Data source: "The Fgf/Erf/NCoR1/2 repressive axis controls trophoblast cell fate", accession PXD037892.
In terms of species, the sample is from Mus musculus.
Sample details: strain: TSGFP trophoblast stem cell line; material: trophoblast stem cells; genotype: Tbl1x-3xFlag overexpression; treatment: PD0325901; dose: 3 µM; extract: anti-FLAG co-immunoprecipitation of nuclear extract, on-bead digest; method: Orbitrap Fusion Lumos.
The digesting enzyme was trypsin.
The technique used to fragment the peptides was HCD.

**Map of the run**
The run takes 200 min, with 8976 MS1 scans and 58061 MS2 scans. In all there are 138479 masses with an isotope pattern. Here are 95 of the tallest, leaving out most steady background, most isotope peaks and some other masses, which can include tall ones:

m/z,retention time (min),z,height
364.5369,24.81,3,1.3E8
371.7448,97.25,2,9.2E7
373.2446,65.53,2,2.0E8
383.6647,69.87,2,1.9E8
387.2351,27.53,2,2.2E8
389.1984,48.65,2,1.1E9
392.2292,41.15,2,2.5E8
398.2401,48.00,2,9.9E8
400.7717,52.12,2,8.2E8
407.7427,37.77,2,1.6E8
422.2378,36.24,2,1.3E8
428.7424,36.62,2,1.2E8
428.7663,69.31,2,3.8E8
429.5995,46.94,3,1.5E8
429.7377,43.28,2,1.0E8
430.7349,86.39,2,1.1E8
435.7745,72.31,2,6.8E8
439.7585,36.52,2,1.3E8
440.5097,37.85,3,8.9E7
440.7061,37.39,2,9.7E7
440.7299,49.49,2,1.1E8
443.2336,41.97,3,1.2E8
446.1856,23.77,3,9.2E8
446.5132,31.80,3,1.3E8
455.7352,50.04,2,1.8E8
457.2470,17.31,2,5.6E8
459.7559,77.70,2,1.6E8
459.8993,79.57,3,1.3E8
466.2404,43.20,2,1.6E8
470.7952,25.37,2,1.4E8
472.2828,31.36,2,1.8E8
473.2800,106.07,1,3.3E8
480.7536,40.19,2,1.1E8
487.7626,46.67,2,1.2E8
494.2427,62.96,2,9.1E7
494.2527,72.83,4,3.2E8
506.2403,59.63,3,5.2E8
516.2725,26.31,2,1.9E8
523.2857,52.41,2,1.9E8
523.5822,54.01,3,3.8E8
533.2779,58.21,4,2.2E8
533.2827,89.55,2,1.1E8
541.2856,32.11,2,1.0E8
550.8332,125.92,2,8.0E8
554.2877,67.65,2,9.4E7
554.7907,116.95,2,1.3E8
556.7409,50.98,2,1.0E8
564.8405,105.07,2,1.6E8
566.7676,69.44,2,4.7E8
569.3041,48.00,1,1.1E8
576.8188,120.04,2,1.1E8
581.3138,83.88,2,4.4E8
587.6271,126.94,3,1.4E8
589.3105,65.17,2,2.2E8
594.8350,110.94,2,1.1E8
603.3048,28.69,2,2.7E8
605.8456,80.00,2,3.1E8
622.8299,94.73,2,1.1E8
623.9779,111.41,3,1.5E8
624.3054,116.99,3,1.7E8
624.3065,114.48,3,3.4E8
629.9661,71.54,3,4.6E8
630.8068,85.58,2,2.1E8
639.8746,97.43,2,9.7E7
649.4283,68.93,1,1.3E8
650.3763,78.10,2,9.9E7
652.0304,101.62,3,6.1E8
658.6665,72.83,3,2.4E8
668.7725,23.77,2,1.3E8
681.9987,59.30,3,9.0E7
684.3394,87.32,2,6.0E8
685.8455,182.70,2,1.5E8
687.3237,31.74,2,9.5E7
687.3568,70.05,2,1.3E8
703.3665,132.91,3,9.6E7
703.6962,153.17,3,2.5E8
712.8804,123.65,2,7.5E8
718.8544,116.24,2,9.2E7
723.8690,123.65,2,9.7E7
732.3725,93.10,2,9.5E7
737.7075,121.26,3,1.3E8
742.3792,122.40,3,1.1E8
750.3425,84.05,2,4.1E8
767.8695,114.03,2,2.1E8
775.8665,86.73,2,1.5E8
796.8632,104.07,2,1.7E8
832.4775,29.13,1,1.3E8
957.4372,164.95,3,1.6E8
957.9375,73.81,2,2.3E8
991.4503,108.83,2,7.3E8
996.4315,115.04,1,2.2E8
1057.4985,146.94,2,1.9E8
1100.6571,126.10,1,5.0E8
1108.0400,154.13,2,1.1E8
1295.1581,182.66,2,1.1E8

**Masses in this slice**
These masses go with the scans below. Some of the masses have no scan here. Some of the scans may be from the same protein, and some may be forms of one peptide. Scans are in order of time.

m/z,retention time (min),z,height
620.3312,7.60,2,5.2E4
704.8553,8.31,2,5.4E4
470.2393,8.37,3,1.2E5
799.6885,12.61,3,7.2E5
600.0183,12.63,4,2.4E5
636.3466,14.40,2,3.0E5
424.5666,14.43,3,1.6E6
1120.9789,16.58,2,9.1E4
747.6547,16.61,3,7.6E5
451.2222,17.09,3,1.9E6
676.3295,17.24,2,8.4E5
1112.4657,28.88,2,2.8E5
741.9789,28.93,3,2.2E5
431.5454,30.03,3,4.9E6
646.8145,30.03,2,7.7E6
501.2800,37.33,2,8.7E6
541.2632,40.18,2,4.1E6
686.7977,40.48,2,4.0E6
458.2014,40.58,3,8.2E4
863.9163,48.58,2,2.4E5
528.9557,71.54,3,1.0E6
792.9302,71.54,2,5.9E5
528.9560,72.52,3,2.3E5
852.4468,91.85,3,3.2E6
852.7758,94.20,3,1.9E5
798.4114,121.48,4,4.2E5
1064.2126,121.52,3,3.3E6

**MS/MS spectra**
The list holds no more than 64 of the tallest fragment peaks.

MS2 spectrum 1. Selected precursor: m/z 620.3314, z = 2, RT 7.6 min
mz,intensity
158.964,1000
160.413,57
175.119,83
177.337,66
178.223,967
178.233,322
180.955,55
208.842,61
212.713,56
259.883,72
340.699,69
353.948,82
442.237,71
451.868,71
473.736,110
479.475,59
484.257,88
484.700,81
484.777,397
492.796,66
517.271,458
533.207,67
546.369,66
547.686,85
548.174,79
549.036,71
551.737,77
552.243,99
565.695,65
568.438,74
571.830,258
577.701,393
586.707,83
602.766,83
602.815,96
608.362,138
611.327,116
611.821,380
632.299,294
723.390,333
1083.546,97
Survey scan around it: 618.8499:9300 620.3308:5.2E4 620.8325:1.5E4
Proposed peptide: RSHVKN[Deamidated]GEVGR, probability 60%
Fragment ions:
mz,ion
175.12,y1
442.24,y4-18
517.27,y5
608.36,b5
611.33,precursor-18(2+)
611.82,precursor-17(2+)
632.30,y6
723.39,b6
1083.55,y10

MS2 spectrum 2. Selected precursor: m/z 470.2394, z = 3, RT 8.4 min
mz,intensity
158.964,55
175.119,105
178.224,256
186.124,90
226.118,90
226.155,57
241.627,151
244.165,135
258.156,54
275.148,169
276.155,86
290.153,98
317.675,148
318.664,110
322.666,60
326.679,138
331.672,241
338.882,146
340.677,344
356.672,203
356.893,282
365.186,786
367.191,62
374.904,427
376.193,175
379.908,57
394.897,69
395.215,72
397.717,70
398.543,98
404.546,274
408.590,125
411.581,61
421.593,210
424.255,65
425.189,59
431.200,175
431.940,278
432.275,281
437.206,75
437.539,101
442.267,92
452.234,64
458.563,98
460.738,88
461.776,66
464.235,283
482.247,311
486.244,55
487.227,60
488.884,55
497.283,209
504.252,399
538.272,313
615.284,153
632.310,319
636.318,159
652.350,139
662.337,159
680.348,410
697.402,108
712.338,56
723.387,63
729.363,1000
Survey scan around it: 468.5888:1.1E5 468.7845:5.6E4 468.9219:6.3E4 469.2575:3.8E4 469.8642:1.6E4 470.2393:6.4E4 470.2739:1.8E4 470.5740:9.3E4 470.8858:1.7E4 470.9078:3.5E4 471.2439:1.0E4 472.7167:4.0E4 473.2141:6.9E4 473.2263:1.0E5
Proposed peptide: TRHSPTPQQSNR, probability 99%
Fragment ions:
mz,ion
175.12,y1
226.12,PQ internal
241.63,b4(2+)
258.16,b2
290.15,b5(2+)
331.67,b6-18(2+)
340.68,b6(2+)
356.67,y6-17(2+)
365.19,y6(2+)
376.19,y3
395.22,b3
464.24,y8(2+)
482.25,b4
486.24,y4-18
487.23,y4-17
504.25,y4
615.28,y5-17
632.31,y5
652.35,a6
662.34,b6-18
680.35,b6
712.34,y6-17
729.36,y6

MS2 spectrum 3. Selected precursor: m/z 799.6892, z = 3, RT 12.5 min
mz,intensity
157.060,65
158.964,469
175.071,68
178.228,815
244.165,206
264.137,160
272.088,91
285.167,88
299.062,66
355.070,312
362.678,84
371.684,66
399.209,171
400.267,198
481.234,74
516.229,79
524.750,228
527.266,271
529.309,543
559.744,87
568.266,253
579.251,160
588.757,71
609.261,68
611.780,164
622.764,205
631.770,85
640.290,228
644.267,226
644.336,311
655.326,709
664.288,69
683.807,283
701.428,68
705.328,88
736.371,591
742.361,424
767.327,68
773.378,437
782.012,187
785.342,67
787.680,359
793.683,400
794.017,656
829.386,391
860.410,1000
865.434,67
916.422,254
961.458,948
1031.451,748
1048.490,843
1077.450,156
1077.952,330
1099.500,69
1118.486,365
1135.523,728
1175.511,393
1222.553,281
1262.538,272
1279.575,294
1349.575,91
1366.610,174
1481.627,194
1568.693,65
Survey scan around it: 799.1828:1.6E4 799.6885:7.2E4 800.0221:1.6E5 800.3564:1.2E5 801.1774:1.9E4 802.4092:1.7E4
Proposed peptide: RQNQQSSSDSGSSSTSEDERPK, probability 99%
Fragment ions:
mz,ion
157.06,SS-18 internal
175.07,SS internal
244.17,y2
264.14,b4(2+)
285.17,b2
362.68,b6-18(2+)
371.68,b6(2+)
399.21,b3
400.27,y3
481.23,y8(2+)
516.23,b9(2+)
524.75,y9(2+)
527.27,b4
529.31,y4
559.74,b10(2+)
568.27,y10(2+)
579.25,b11-18(2+)
611.78,y11(2+)
622.76,b12-18(2+)
631.77,b12(2+)
640.29,y12(2+)
644.34,y5
655.33,b5
683.81,y13(2+)
742.36,b6
773.38,y6
793.68,precursor-18(3+)
794.02,precursor-17(3+)
829.39,b7
860.41,y7
916.42,b8
961.46,y8
1031.45,b9
1048.49,y9
1077.45,b20(2+)
1077.95,b20(2+) iso1
1118.49,b10
1135.52,y10
1175.51,b11
1222.55,y11
1262.54,b12
1279.58,y12
1349.58,b13
1366.61,y13
1481.63,y14

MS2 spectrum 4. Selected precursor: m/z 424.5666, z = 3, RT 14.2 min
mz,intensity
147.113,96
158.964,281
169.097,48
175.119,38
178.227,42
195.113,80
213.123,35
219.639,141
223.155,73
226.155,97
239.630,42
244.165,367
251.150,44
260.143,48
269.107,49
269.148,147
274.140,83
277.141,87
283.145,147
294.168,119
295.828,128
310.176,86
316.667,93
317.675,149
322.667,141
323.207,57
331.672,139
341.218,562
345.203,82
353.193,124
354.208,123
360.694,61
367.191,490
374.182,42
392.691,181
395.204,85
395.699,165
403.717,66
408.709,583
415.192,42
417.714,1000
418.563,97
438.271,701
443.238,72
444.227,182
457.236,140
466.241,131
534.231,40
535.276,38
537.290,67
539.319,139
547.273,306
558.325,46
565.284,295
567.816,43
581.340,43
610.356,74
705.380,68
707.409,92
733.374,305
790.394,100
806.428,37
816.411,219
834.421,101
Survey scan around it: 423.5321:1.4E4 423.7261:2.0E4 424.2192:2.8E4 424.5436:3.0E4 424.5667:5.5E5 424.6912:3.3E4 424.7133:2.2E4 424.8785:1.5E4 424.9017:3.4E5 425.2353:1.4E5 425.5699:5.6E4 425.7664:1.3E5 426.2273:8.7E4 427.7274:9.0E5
Proposed peptide: HRPSSPATPPPK, probability 99%
Fragment ions:
mz,ion
147.11,y1
169.10,PA internal
195.11,PP internal
219.64,y4(2+)
226.16,y2-18
239.63,b4(2+)
244.17,y2
274.14,b5-18(2+)
277.14,b2-17
283.15,b5(2+)
294.17,b2
322.67,b6-18(2+)
323.21,y3-18
331.67,b6(2+)
341.22,y3
345.20,y7-18(2+)
354.21,y7(2+)
367.19,b7(2+)
408.71,b8-18(2+)
417.71,b8(2+)
418.56,precursor-18(3+)
438.27,y4
457.24,b9-18(2+)
466.24,b9(2+)
537.29,a5
539.32,y5
547.27,b5-18
565.28,b5
567.82,y11(2+)
610.36,y6
705.38,a7
707.41,y7
733.37,b7
806.43,a8
816.41,b8-18
834.42,b8

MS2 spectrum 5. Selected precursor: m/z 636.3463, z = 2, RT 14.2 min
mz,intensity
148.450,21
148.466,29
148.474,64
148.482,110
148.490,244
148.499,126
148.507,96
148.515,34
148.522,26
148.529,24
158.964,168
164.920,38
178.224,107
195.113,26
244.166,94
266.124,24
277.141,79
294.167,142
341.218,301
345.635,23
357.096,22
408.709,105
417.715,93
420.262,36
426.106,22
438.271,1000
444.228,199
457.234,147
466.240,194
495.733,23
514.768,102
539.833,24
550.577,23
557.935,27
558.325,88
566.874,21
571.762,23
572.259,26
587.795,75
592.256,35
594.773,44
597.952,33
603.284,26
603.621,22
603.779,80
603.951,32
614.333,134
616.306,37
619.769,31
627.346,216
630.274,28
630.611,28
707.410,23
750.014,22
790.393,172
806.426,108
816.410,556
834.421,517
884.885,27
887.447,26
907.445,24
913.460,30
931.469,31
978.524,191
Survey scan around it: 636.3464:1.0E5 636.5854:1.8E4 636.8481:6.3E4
Same neutral mass as scan 4, in a different charge state and at about the same time. Recurring here: scan 4's b2, b8, b8(2+), b9(2+), y2, y3, y4 and y7.
Proposed peptide: HRPSSPATPPPK, probability 90%
Fragment ions:
mz,ion
195.11,PP internal
244.17,y2
277.14,b2-17
294.17,b2
341.22,y3
408.71,b8-18(2+)
417.72,b8(2+)
420.26,y4-18
438.27,y4
457.23,b9-18(2+)
466.24,b9(2+)
514.77,b10(2+)
627.35,precursor-18(2+)
707.41,y7
806.43,a8
816.41,b8-18
834.42,b8
913.46,b9-18
931.47,b9
978.52,y10

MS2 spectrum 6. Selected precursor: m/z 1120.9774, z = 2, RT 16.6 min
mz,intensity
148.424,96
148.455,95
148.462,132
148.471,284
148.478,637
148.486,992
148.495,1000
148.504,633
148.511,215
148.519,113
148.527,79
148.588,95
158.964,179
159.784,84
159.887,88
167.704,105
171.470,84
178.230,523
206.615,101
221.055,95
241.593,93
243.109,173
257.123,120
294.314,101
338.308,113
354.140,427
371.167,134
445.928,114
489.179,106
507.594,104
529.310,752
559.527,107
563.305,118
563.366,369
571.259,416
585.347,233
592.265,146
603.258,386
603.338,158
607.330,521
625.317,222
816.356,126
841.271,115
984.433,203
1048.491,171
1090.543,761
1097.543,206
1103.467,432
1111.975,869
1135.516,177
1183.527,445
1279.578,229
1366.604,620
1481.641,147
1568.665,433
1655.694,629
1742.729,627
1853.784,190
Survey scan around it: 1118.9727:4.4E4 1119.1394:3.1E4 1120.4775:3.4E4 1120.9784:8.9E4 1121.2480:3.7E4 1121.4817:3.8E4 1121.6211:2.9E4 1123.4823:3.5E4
Relative to scan 3, the neutral mass is about 156.11 Da lighter. Shared peaks include scan 3's y4, y9, y10, y12, y13 and y14. Shifted by that mass: scan 3's b3 to 243.11 (b2 here), b4 to 371.17 (b3 here).
Proposed peptide: QNQQSSSDSGSSSTSEDERPK, probability 99%
Fragment ions:
mz,ion
243.11,b2
354.14,b3-17
371.17,b3
529.31,y4
1048.49,y9
1111.98,precursor-18(2+)
1135.52,y10
1279.58,y12
1366.60,y13
1481.64,y14
1568.67,y15
1655.69,y16
1742.73,y17

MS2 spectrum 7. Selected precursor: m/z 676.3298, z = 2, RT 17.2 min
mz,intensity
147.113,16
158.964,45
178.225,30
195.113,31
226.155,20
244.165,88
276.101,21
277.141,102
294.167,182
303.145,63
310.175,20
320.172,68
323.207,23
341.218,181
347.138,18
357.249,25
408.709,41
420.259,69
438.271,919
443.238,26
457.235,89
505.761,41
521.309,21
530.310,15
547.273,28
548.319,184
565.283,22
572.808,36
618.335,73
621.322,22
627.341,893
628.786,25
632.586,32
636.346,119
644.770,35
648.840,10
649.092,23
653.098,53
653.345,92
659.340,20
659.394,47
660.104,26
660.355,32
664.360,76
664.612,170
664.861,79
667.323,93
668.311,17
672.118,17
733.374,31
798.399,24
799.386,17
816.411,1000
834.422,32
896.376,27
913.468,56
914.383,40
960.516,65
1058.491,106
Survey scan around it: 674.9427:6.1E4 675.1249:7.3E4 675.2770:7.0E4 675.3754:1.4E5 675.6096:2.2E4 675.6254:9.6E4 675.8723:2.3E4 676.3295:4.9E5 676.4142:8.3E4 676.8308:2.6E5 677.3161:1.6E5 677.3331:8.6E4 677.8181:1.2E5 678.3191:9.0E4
Compared with scan 5, the neutral mass is about 79.97 Da heavier. Shared peaks include that scan's b2, y2, y3 and y4. Moved by the same mass: scan 5's b8 to 914.38, y10 to 1058.49.
Proposed peptide: HRPSSPAT[Phospho]PPPK, probability 99%
Fragment ions:
mz,ion
147.11,y1
195.11,PP internal
226.16,y2-18
244.17,y2
277.14,b2-17
294.17,b2
323.21,y3-18
341.22,y3
408.71,b8-98(2+)
420.26,y4-18
438.27,y4
457.24,b9-98(2+)
505.76,b10-98(2+)
521.31,y5-98
547.27,b5-18
565.28,b5
627.34,precursor-98(2+)
667.32,precursor-18(2+)
733.37,b7
816.41,b8-98
896.38,b8-18
913.47,b9-98
914.38,b8
960.52,y10-98
1058.49,y10

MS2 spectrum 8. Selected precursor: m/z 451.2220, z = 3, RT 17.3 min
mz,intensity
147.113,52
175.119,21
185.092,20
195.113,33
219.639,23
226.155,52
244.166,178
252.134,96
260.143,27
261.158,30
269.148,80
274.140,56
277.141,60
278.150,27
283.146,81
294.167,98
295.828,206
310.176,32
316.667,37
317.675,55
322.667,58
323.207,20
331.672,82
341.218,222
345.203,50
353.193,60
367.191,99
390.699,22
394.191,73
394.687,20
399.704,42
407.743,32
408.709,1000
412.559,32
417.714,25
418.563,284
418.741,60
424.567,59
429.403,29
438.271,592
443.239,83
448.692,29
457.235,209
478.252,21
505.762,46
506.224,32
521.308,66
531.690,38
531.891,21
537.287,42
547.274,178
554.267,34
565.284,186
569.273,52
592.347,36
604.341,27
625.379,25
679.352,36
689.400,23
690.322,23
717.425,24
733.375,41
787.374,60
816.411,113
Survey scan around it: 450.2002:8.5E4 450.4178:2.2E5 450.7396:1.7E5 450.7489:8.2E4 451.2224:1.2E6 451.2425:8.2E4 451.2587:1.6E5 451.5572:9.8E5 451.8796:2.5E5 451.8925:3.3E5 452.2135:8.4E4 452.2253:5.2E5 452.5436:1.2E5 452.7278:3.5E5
Same neutral mass as scan 7, at another charge and at about the same time. Recurring here: that scan's b2, b5, b7, y1, y2, y3 and y4.
Proposed peptide: HRPSSPAT[Phospho]PPPK, probability 99%
Fragment ions:
mz,ion
147.11,y1
185.09,PS internal
195.11,PP internal
219.64,y4(2+)
226.16,y2-18
244.17,y2
261.16,y5-98(2+)
274.14,b5-18(2+)
277.14,b2-17
283.15,b5(2+)
294.17,b2
322.67,b6-18(2+)
323.21,y3-18
331.67,b6(2+)
341.22,y3
345.20,y7-98(2+)
367.19,b7(2+)
394.19,y7(2+)
408.71,b8-98(2+)
418.56,precursor-98(3+)
438.27,y4
448.69,b8-18(2+)
457.24,b9-98(2+)
478.25,b4
505.76,b10-98(2+)
506.22,b9(2+)
521.31,y5-98
537.29,a5
547.27,b5-18
565.28,b5
592.35,y6-98
689.40,y7-98
690.32,y6
733.38,b7
787.37,y7
816.41,b8-98

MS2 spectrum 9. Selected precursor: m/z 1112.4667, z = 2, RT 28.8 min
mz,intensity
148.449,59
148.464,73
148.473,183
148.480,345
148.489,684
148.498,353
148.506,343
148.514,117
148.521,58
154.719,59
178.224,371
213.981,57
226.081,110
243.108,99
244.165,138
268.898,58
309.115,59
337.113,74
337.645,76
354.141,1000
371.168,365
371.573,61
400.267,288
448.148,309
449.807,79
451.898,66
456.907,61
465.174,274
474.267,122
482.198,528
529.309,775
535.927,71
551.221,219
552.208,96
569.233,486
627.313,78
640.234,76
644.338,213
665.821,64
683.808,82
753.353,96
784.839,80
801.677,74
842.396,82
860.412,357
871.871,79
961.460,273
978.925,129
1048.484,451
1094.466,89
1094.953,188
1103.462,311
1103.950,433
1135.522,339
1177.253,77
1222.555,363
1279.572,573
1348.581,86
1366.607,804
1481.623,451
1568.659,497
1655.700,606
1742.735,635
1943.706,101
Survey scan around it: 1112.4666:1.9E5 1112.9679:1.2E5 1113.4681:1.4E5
Compared with scan 6, the neutral mass is about 17.02 Da lighter. The peaks in common include that scan's y9, y10, y12, y13, y14, y15, y16 and y17. Shifted by that mass: that scan's b2 to 226.08, b3 to 354.14.
Proposed peptide: [Gln->pyro-Glu]-QNQQSSSDSGSSSTSEDERPK, probability 99%
Fragment ions:
mz,ion
226.08,b2
243.11,NQ internal
244.17,y2
337.11,b3-17
354.14,b3
371.17,NQQ internal
400.27,y3
465.17,b4-17
482.20,b4
529.31,y4
551.22,b5-18
552.21,b5-17
569.23,b5
627.31,y5-17
644.34,y5
683.81,y13(2+)
784.84,y15(2+)
842.40,y7-18
860.41,y7
871.87,y17(2+)
961.46,y8
1048.48,y9
1103.46,precursor-18(2+)
1103.95,precursor-17(2+)
1135.52,y10
1222.56,y11
1279.57,y12
1348.58,y13-18
1366.61,y13
1481.62,y14
1568.66,y15
1655.70,y16
1742.74,y17

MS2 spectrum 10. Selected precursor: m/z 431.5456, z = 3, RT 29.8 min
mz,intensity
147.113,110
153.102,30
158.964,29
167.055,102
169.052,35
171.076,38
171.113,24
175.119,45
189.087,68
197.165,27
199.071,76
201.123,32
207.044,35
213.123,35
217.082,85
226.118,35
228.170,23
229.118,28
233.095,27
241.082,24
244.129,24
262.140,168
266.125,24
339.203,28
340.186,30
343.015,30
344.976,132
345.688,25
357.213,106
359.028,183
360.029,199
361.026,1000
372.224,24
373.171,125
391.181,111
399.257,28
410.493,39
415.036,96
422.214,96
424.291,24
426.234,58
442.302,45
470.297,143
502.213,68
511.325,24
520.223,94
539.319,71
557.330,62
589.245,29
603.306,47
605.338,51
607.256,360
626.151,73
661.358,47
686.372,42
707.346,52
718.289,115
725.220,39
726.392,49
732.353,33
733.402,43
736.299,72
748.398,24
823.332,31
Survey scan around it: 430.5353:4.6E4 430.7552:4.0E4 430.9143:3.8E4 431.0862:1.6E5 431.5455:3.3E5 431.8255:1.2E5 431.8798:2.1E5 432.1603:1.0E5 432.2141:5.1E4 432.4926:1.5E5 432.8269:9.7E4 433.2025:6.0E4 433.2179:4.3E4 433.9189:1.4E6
Proposed peptide: KVELSESEEDK, probability 99%
Fragment ions:
mz,ion
147.11,y1
228.17,b2
244.13,y2-18
262.14,y2
339.20,b3-18
340.19,b3-17
357.21,b3
373.17,y3-18
391.18,y3
442.30,a4
470.30,b4
502.21,y4-18
520.22,y4
539.32,b5-18
557.33,b5
589.25,y5-18
607.26,y5
686.37,b6
718.29,y6-18
736.30,y6
823.33,y7

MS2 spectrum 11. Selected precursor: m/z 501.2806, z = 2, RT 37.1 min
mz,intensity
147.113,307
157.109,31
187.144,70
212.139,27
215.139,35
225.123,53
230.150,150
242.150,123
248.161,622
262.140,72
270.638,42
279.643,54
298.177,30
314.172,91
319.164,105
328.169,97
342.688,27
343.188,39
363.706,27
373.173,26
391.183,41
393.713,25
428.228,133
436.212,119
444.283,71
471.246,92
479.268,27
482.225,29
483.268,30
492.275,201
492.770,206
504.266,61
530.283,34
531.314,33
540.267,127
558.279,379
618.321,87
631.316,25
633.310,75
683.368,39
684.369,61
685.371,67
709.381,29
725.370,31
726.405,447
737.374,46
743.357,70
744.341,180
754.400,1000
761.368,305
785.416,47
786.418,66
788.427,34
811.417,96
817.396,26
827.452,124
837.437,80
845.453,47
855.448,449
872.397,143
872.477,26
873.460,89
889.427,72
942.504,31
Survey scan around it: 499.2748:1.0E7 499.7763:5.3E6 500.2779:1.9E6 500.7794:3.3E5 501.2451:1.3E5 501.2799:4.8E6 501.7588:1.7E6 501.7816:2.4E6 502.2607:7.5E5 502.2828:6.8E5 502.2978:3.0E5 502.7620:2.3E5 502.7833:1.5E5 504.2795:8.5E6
Proposed peptide: RWQSPVTK, probability 99%
Fragment ions:
mz,ion
147.11,y1
230.15,y2-18
248.16,y2
270.64,b4-18(2+)
279.64,b4(2+)
298.18,PVT internal
319.16,b5-18(2+)
328.17,b5(2+)
343.19,b2
428.23,b7(2+)
444.28,y4
471.25,b3
492.28,precursor-18(2+)
492.77,precursor-17(2+)
530.28,a4
531.31,y5
540.27,b4-18
558.28,b4
726.41,a6
737.37,b6-17
754.40,b6
827.45,a7
837.44,b7-18
845.45,y7
855.45,b7

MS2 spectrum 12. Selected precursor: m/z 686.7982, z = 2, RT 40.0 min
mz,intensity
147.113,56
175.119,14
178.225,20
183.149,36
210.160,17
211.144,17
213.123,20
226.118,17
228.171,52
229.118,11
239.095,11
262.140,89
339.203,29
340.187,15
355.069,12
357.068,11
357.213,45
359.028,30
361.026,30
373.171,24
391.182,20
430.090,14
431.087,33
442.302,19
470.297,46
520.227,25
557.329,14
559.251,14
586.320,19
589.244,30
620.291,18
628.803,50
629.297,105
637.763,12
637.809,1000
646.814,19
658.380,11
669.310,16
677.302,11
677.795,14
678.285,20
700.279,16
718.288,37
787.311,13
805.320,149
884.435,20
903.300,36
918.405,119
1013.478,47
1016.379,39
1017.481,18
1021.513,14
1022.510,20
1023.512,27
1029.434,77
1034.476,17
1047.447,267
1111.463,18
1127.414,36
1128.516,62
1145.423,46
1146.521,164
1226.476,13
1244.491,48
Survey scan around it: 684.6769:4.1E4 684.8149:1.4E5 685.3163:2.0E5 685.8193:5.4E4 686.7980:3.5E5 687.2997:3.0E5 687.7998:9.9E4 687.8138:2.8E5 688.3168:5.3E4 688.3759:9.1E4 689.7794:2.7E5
Compared with scan 10, this peptide measures about 79.97 Da heavier. Shared peaks include that scan's b2, b3, b4, b5, y1, y2, y3 and y4. Shifted by that mass: scan 10's y7 to 903.30.
Proposed peptide: KVELSES[Phospho]EEDK, probability 95%
Fragment ions:
mz,ion
147.11,y1
210.16,b2-18
211.14,b2-17
228.17,b2
229.12,VE internal
262.14,y2
339.20,b3-18
340.19,b3-17
357.21,b3
373.17,y3-18
391.18,y3
442.30,a4
470.30,b4
520.23,y4
557.33,b5
589.24,y5-98
637.81,precursor-98(2+)
677.80,precursor-18(2+)
678.29,precursor-17(2+)
718.29,y6-98
805.32,y7-98
884.44,b8-98
903.30,y7
918.41,y8-98
1013.48,b9-98
1016.38,y8
1047.45,y9-98
1111.46,b9
1127.41,y9-18
1145.42,y9
1146.52,y10-98
1226.48,b10
1244.49,y10

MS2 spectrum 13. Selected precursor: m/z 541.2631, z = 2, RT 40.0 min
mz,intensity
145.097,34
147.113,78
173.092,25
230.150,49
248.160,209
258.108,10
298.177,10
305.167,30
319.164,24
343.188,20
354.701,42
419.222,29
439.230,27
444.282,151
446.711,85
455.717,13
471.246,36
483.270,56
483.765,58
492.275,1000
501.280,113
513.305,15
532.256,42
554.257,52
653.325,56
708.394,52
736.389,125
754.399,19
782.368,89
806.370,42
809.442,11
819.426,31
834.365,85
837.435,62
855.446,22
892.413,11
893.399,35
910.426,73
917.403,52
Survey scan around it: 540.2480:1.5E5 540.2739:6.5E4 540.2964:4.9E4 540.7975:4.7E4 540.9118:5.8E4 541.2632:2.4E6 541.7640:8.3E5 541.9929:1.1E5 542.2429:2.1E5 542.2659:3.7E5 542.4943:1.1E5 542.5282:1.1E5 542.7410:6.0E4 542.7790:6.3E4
Against scan 11, the neutral mass is about 79.97 Da heavier. Shared peaks include that scan's b2, b3, y1, y2 and y4. Moved by the same mass: scan 11's b6 to 834.37.
Proposed peptide: RWQS[Phospho]PVTK, probability 99%
Fragment ions:
mz,ion
147.11,y1
230.15,y2-18
248.16,y2
298.18,PVT internal
319.16,b5-98(2+)
343.19,b2
419.22,b7-98(2+)
444.28,y4
471.25,b3
492.28,precursor-98(2+)
513.31,y5-98
532.26,precursor-18(2+)
736.39,b6-98
806.37,a6
834.37,b6
837.44,b7-98
917.40,b7-18

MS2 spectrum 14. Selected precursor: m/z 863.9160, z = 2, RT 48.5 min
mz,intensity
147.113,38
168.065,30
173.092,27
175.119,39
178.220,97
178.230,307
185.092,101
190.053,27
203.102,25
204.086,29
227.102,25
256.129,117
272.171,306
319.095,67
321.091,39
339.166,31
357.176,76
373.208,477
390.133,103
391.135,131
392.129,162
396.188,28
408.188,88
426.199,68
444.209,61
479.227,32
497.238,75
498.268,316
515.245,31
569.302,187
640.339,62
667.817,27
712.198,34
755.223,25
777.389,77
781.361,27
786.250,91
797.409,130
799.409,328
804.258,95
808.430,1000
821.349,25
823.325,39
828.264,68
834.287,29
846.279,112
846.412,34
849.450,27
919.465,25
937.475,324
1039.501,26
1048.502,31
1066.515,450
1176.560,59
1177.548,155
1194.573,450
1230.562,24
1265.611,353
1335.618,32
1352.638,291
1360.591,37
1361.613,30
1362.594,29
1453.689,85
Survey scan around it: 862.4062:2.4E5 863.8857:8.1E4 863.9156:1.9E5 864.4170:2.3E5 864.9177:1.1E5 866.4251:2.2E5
Proposed peptide: ATTTSAQEEPAAAPEPR, probability 99%
Fragment ions:
mz,ion
173.09,b2
175.12,y1
185.09,TT-18 internal
203.10,TT internal
227.10,EP internal
256.13,b3-18
272.17,y2
357.18,b4-18
444.21,b5-18
498.27,y4
515.25,b6-18
569.30,y5
640.34,y6
667.82,y13-18(2+)
808.43,y8
919.47,y9-18
937.48,y9
1048.50,y10-18
1066.52,y10
1176.56,y11-18
1177.55,y11-17
1194.57,y11
1265.61,y12
1335.62,y13-17
1352.64,y13
1453.69,y14

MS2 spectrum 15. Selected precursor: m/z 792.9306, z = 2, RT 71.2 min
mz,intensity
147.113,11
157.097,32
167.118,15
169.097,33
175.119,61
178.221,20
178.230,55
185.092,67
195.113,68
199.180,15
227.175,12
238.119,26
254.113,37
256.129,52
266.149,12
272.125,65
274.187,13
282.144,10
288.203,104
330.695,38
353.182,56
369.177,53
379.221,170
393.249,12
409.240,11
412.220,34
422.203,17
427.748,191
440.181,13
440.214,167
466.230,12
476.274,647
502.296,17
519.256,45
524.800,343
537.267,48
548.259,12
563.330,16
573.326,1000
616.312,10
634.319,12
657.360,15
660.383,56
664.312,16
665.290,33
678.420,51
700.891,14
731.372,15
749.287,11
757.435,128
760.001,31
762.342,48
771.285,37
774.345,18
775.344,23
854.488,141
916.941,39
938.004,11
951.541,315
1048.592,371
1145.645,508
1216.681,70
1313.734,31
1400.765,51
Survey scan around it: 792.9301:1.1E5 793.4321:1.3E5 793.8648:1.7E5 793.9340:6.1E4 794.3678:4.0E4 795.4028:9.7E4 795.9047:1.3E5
Proposed peptide: SPSPAPPPPPPPPPPR, probability 99%
Fragment ions:
mz,ion
157.10,a2
167.12,PP-28 internal
169.10,PA internal
175.12,y1
185.09,b2
195.11,PP internal
238.12,SPA-18 internal
254.11,b3-18
256.13,SPA internal
266.15,PAP internal
272.13,b3
282.14,PSP internal
353.18,PSPA internal
369.18,b4
412.22,a5
422.20,b5-18
427.75,y8(2+)
440.21,b5
476.27,y9(2+)
519.26,b6-18
524.80,y10(2+)
537.27,b6
563.33,y5
573.33,y11(2+)
616.31,b7-18
634.32,b7
660.38,y6
700.89,y14(2+)
731.37,b8
757.44,y7
854.49,y8
951.54,y9
1048.59,y10
1145.65,y11
1216.68,y12
1313.73,y13
1400.77,y14

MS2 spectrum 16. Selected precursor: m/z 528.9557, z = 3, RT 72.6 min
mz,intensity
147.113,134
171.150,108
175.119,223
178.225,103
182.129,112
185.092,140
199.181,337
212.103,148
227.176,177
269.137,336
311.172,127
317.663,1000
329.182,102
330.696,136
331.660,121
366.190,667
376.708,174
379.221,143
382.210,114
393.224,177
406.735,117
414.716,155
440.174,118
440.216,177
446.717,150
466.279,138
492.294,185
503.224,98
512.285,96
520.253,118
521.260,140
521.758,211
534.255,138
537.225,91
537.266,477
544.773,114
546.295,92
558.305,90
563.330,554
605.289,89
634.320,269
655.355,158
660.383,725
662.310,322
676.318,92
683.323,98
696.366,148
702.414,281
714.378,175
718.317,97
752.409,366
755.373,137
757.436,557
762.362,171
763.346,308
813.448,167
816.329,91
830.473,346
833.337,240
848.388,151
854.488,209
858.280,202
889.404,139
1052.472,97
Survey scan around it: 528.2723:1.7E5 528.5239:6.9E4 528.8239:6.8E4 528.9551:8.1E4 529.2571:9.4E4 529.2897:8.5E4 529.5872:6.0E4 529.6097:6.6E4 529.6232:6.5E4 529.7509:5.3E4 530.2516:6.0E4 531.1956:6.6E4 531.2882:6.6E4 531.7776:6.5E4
Same neutral mass as scan 15, at another charge. Recurring here: scan 15's b5, b6, b7, y1, y5, y6, y7 and y8.
Proposed peptide: SPSPAPPPPPPPPPPR, probability 98%
Fragment ions:
mz,ion
175.12,y1
185.09,b2
330.70,y6(2+)
379.22,y7(2+)
440.22,b5
466.28,y4
537.27,b6
563.33,y5
634.32,b7
660.38,y6
757.44,y7
854.49,y8

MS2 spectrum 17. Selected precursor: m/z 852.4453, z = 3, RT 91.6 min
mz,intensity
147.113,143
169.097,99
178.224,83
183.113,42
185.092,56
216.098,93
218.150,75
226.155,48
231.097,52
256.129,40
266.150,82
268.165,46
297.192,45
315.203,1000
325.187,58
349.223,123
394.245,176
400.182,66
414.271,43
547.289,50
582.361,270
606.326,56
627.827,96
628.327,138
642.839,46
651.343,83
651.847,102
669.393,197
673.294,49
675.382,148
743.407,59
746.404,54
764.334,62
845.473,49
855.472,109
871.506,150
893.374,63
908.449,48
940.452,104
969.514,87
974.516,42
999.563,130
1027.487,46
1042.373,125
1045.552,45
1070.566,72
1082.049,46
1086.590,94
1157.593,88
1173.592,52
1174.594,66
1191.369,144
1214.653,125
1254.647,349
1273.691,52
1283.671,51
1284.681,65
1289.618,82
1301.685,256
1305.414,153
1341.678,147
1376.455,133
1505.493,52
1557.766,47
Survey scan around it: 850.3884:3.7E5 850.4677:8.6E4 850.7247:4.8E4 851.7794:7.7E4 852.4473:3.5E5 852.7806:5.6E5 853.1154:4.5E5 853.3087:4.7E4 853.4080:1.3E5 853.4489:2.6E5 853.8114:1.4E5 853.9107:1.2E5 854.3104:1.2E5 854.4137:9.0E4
Proposed peptide: KPPAPPSPVQSQSPSTNWSPAVPAK, probability 99%
Fragment ions:
mz,ion
147.11,y1
169.10,PA internal
185.09,PS internal
216.10,QS internal
218.15,y2
226.16,b2
256.13,SPA internal
266.15,PPA internal
268.17,PAV internal
297.19,y3-18
315.20,y3
325.19,PVQ internal
394.25,b4
400.18,SQSP internal
414.27,y4
547.29,PPAPPS internal
582.36,y6
606.33,PPSPVQ internal
627.83,y12(2+)
628.33,y12(2+) iso1
642.84,b13-17(2+)
651.34,b13(2+)
651.85,b13(2+) iso1
669.39,y7
673.29,PSTNWS internal
675.38,b7
855.47,y8
871.51,b9
969.51,y9
999.56,b10
1070.57,y10
1086.59,b11
1157.59,y11
1214.65,b12
1254.65,y12
1273.69,a13
1283.67,b13-18
1284.68,b13-18 iso1
1301.69,b13
1341.68,y13

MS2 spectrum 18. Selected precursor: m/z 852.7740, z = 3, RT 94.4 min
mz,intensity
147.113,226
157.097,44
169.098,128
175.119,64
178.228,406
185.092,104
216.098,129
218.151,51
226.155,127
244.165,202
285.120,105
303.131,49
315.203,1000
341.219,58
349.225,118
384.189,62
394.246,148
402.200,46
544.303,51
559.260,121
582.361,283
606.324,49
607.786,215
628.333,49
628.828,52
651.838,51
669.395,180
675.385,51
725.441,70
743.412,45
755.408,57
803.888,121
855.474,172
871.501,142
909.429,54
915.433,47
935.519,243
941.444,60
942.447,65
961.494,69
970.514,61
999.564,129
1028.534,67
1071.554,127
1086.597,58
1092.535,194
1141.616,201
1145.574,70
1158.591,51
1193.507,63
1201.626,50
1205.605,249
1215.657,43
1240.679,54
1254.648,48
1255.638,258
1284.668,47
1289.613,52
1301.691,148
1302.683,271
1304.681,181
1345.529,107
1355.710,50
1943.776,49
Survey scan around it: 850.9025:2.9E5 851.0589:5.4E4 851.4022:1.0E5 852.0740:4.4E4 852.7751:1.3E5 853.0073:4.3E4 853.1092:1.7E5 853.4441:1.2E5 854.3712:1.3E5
Relative to scan 17, the neutral mass is about 0.99 Da heavier. The peaks in common include scan 17's b11, b13, y1, y2, y3, y6, y7 and y8. Shifted by that mass: scan 17's y9 to 970.51, y10 to 1071.55, y11 to 1158.59, y12 to 1255.64.
Proposed peptide: KPPAPPSPVQSQSPSTN[Deamidated]WSPAVPAK, probability 99%
Fragment ions:
mz,ion
147.11,y1
157.10,PS-28 internal
169.10,PA internal
185.09,PS internal
216.10,QS internal
218.15,y2
226.16,b2
285.12,SQS-18 internal
303.13,SQS internal
315.20,y3
394.25,b4
582.36,y6
606.32,PPSPVQ internal
669.40,y7
675.39,b7
755.41,b8-17
855.47,y8
871.50,b9
970.51,y9
999.56,b10
1071.55,y10
1086.60,b11
1158.59,y11
1205.61,b24(2+)
1255.64,y12
1284.67,b13-17
1301.69,b13

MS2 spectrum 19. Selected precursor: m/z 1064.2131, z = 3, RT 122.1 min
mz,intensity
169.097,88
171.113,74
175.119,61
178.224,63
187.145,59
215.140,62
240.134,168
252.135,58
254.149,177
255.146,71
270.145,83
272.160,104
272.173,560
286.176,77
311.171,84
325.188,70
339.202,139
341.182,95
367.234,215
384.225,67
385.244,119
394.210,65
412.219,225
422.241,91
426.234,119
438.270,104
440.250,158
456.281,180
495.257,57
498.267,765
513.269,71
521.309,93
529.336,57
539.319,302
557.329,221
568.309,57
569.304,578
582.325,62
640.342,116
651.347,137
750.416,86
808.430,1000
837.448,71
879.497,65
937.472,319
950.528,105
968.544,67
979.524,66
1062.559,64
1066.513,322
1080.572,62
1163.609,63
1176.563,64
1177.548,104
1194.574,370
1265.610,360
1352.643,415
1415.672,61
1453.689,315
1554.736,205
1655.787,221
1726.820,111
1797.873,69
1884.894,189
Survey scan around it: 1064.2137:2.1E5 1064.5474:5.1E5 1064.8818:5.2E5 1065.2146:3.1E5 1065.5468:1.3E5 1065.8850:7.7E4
Compared with scan 14, the neutral mass is about 1463.80 Da heavier. The peaks in common include scan 14's y6, y8, y9, y10, y11, y12, y13 and y14.
Proposed peptide: AVTIATPATAAPAAVSAATTTSAQEEPAAAPEPR, probability 99%
Fragment ions:
mz,ion
169.10,PA internal
171.11,b2
175.12,y1
187.15,TI-28 internal
215.14,TI internal
240.13,AAP internal
252.14,ATP-18 internal
254.15,b3-18
255.15,y2-17
270.15,ATP internal
272.16,b3
272.17,y2
286.18,TIA internal
311.17,AAPA internal
339.20,PAAV internal
341.18,ATPA internal
367.23,b4-18
385.24,b4
412.22,PATAA internal
426.23,PAAVS internal
438.27,b5-18
456.28,b5
498.27,y4
529.34,a6
539.32,b6-18
557.33,b6
569.30,y5
640.34,y6
808.43,y8
879.50,b10-18
937.47,y9
950.53,b11-18
968.54,b11
1066.51,y10
1176.56,y11-18
1177.55,y11-17
1194.57,y11
1265.61,y12
1352.64,y13
1453.69,y14
1554.74,y15
1655.79,y16
1726.82,y17
1797.87,y18
1884.89,y19

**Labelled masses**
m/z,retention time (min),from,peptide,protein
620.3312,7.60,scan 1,RSHVKN[Deamidated]GEVGR (uncertain),"Srrm1, if the peptide is right"
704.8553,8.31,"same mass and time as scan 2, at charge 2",TRHSPTPQQSNR,Srrm1
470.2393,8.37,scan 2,TRHSPTPQQSNR,Srrm1
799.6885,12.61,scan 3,RQNQQSSSDSGSSSTSEDERPK,Srrm1
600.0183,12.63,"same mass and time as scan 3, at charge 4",RQNQQSSSDSGSSSTSEDERPK,Srrm1
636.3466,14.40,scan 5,HRPSSPATPPPK,Srrm1
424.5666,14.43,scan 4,HRPSSPATPPPK,Srrm1
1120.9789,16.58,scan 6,QNQQSSSDSGSSSTSEDERPK,Srrm1
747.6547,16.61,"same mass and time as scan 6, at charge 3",QNQQSSSDSGSSSTSEDERPK,Srrm1
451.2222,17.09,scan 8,HRPSSPAT[Phospho]PPPK,Srrm1
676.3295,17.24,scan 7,HRPSSPAT[Phospho]PPPK,Srrm1
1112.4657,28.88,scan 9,[Gln->pyro-Glu]-QNQQSSSDSGSSSTSEDERPK,Srrm1
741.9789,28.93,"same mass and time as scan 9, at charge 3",[Gln->pyro-Glu]-QNQQSSSDSGSSSTSEDERPK,Srrm1
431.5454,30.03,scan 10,KVELSESEEDK,Srrm1
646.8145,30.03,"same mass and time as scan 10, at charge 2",KVELSESEEDK,Srrm1
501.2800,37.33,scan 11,RWQSPVTK,Srrm1
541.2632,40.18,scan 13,RWQS[Phospho]PVTK,Srrm1
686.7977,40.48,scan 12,KVELSES[Phospho]EEDK,Srrm1
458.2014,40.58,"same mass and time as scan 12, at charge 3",KVELSES[Phospho]EEDK,Srrm1
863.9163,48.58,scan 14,ATTTSAQEEPAAAPEPR,Srrm1
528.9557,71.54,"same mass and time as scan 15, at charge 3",SPSPAPPPPPPPPPPR,Srrm1
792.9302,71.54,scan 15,SPSPAPPPPPPPPPPR,Srrm1
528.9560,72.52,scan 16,SPSPAPPPPPPPPPPR,Srrm1
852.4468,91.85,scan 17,KPPAPPSPVQSQSPSTNWSPAVPAK,Srrm1
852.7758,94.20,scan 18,KPPAPPSPVQSQSPSTN[Deamidated]WSPAVPAK,Srrm1
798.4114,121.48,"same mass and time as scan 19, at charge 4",AVTIATPATAAPAAVSAATTTSAQEEPAAAPEPR,Srrm1
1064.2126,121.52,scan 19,AVTIATPATAAPAAVSAATTTSAQEEPAAAPEPR,Srrm1

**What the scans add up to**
- Scans 2, 3, 4, 5, 6, 7, 8, 9, 10, 11, 12, 13, 14, 15, 16, 17, 18 and 19: 10 peptides of Serine/arginine repetitive matrix protein 1 (Srrm1, Q52KI8). These scans cover residues 397-420, 457-467, 485-506, 547-554, 572-587, 804-828 and 877-910 of its 946 residues. Scan 1 may belong here too.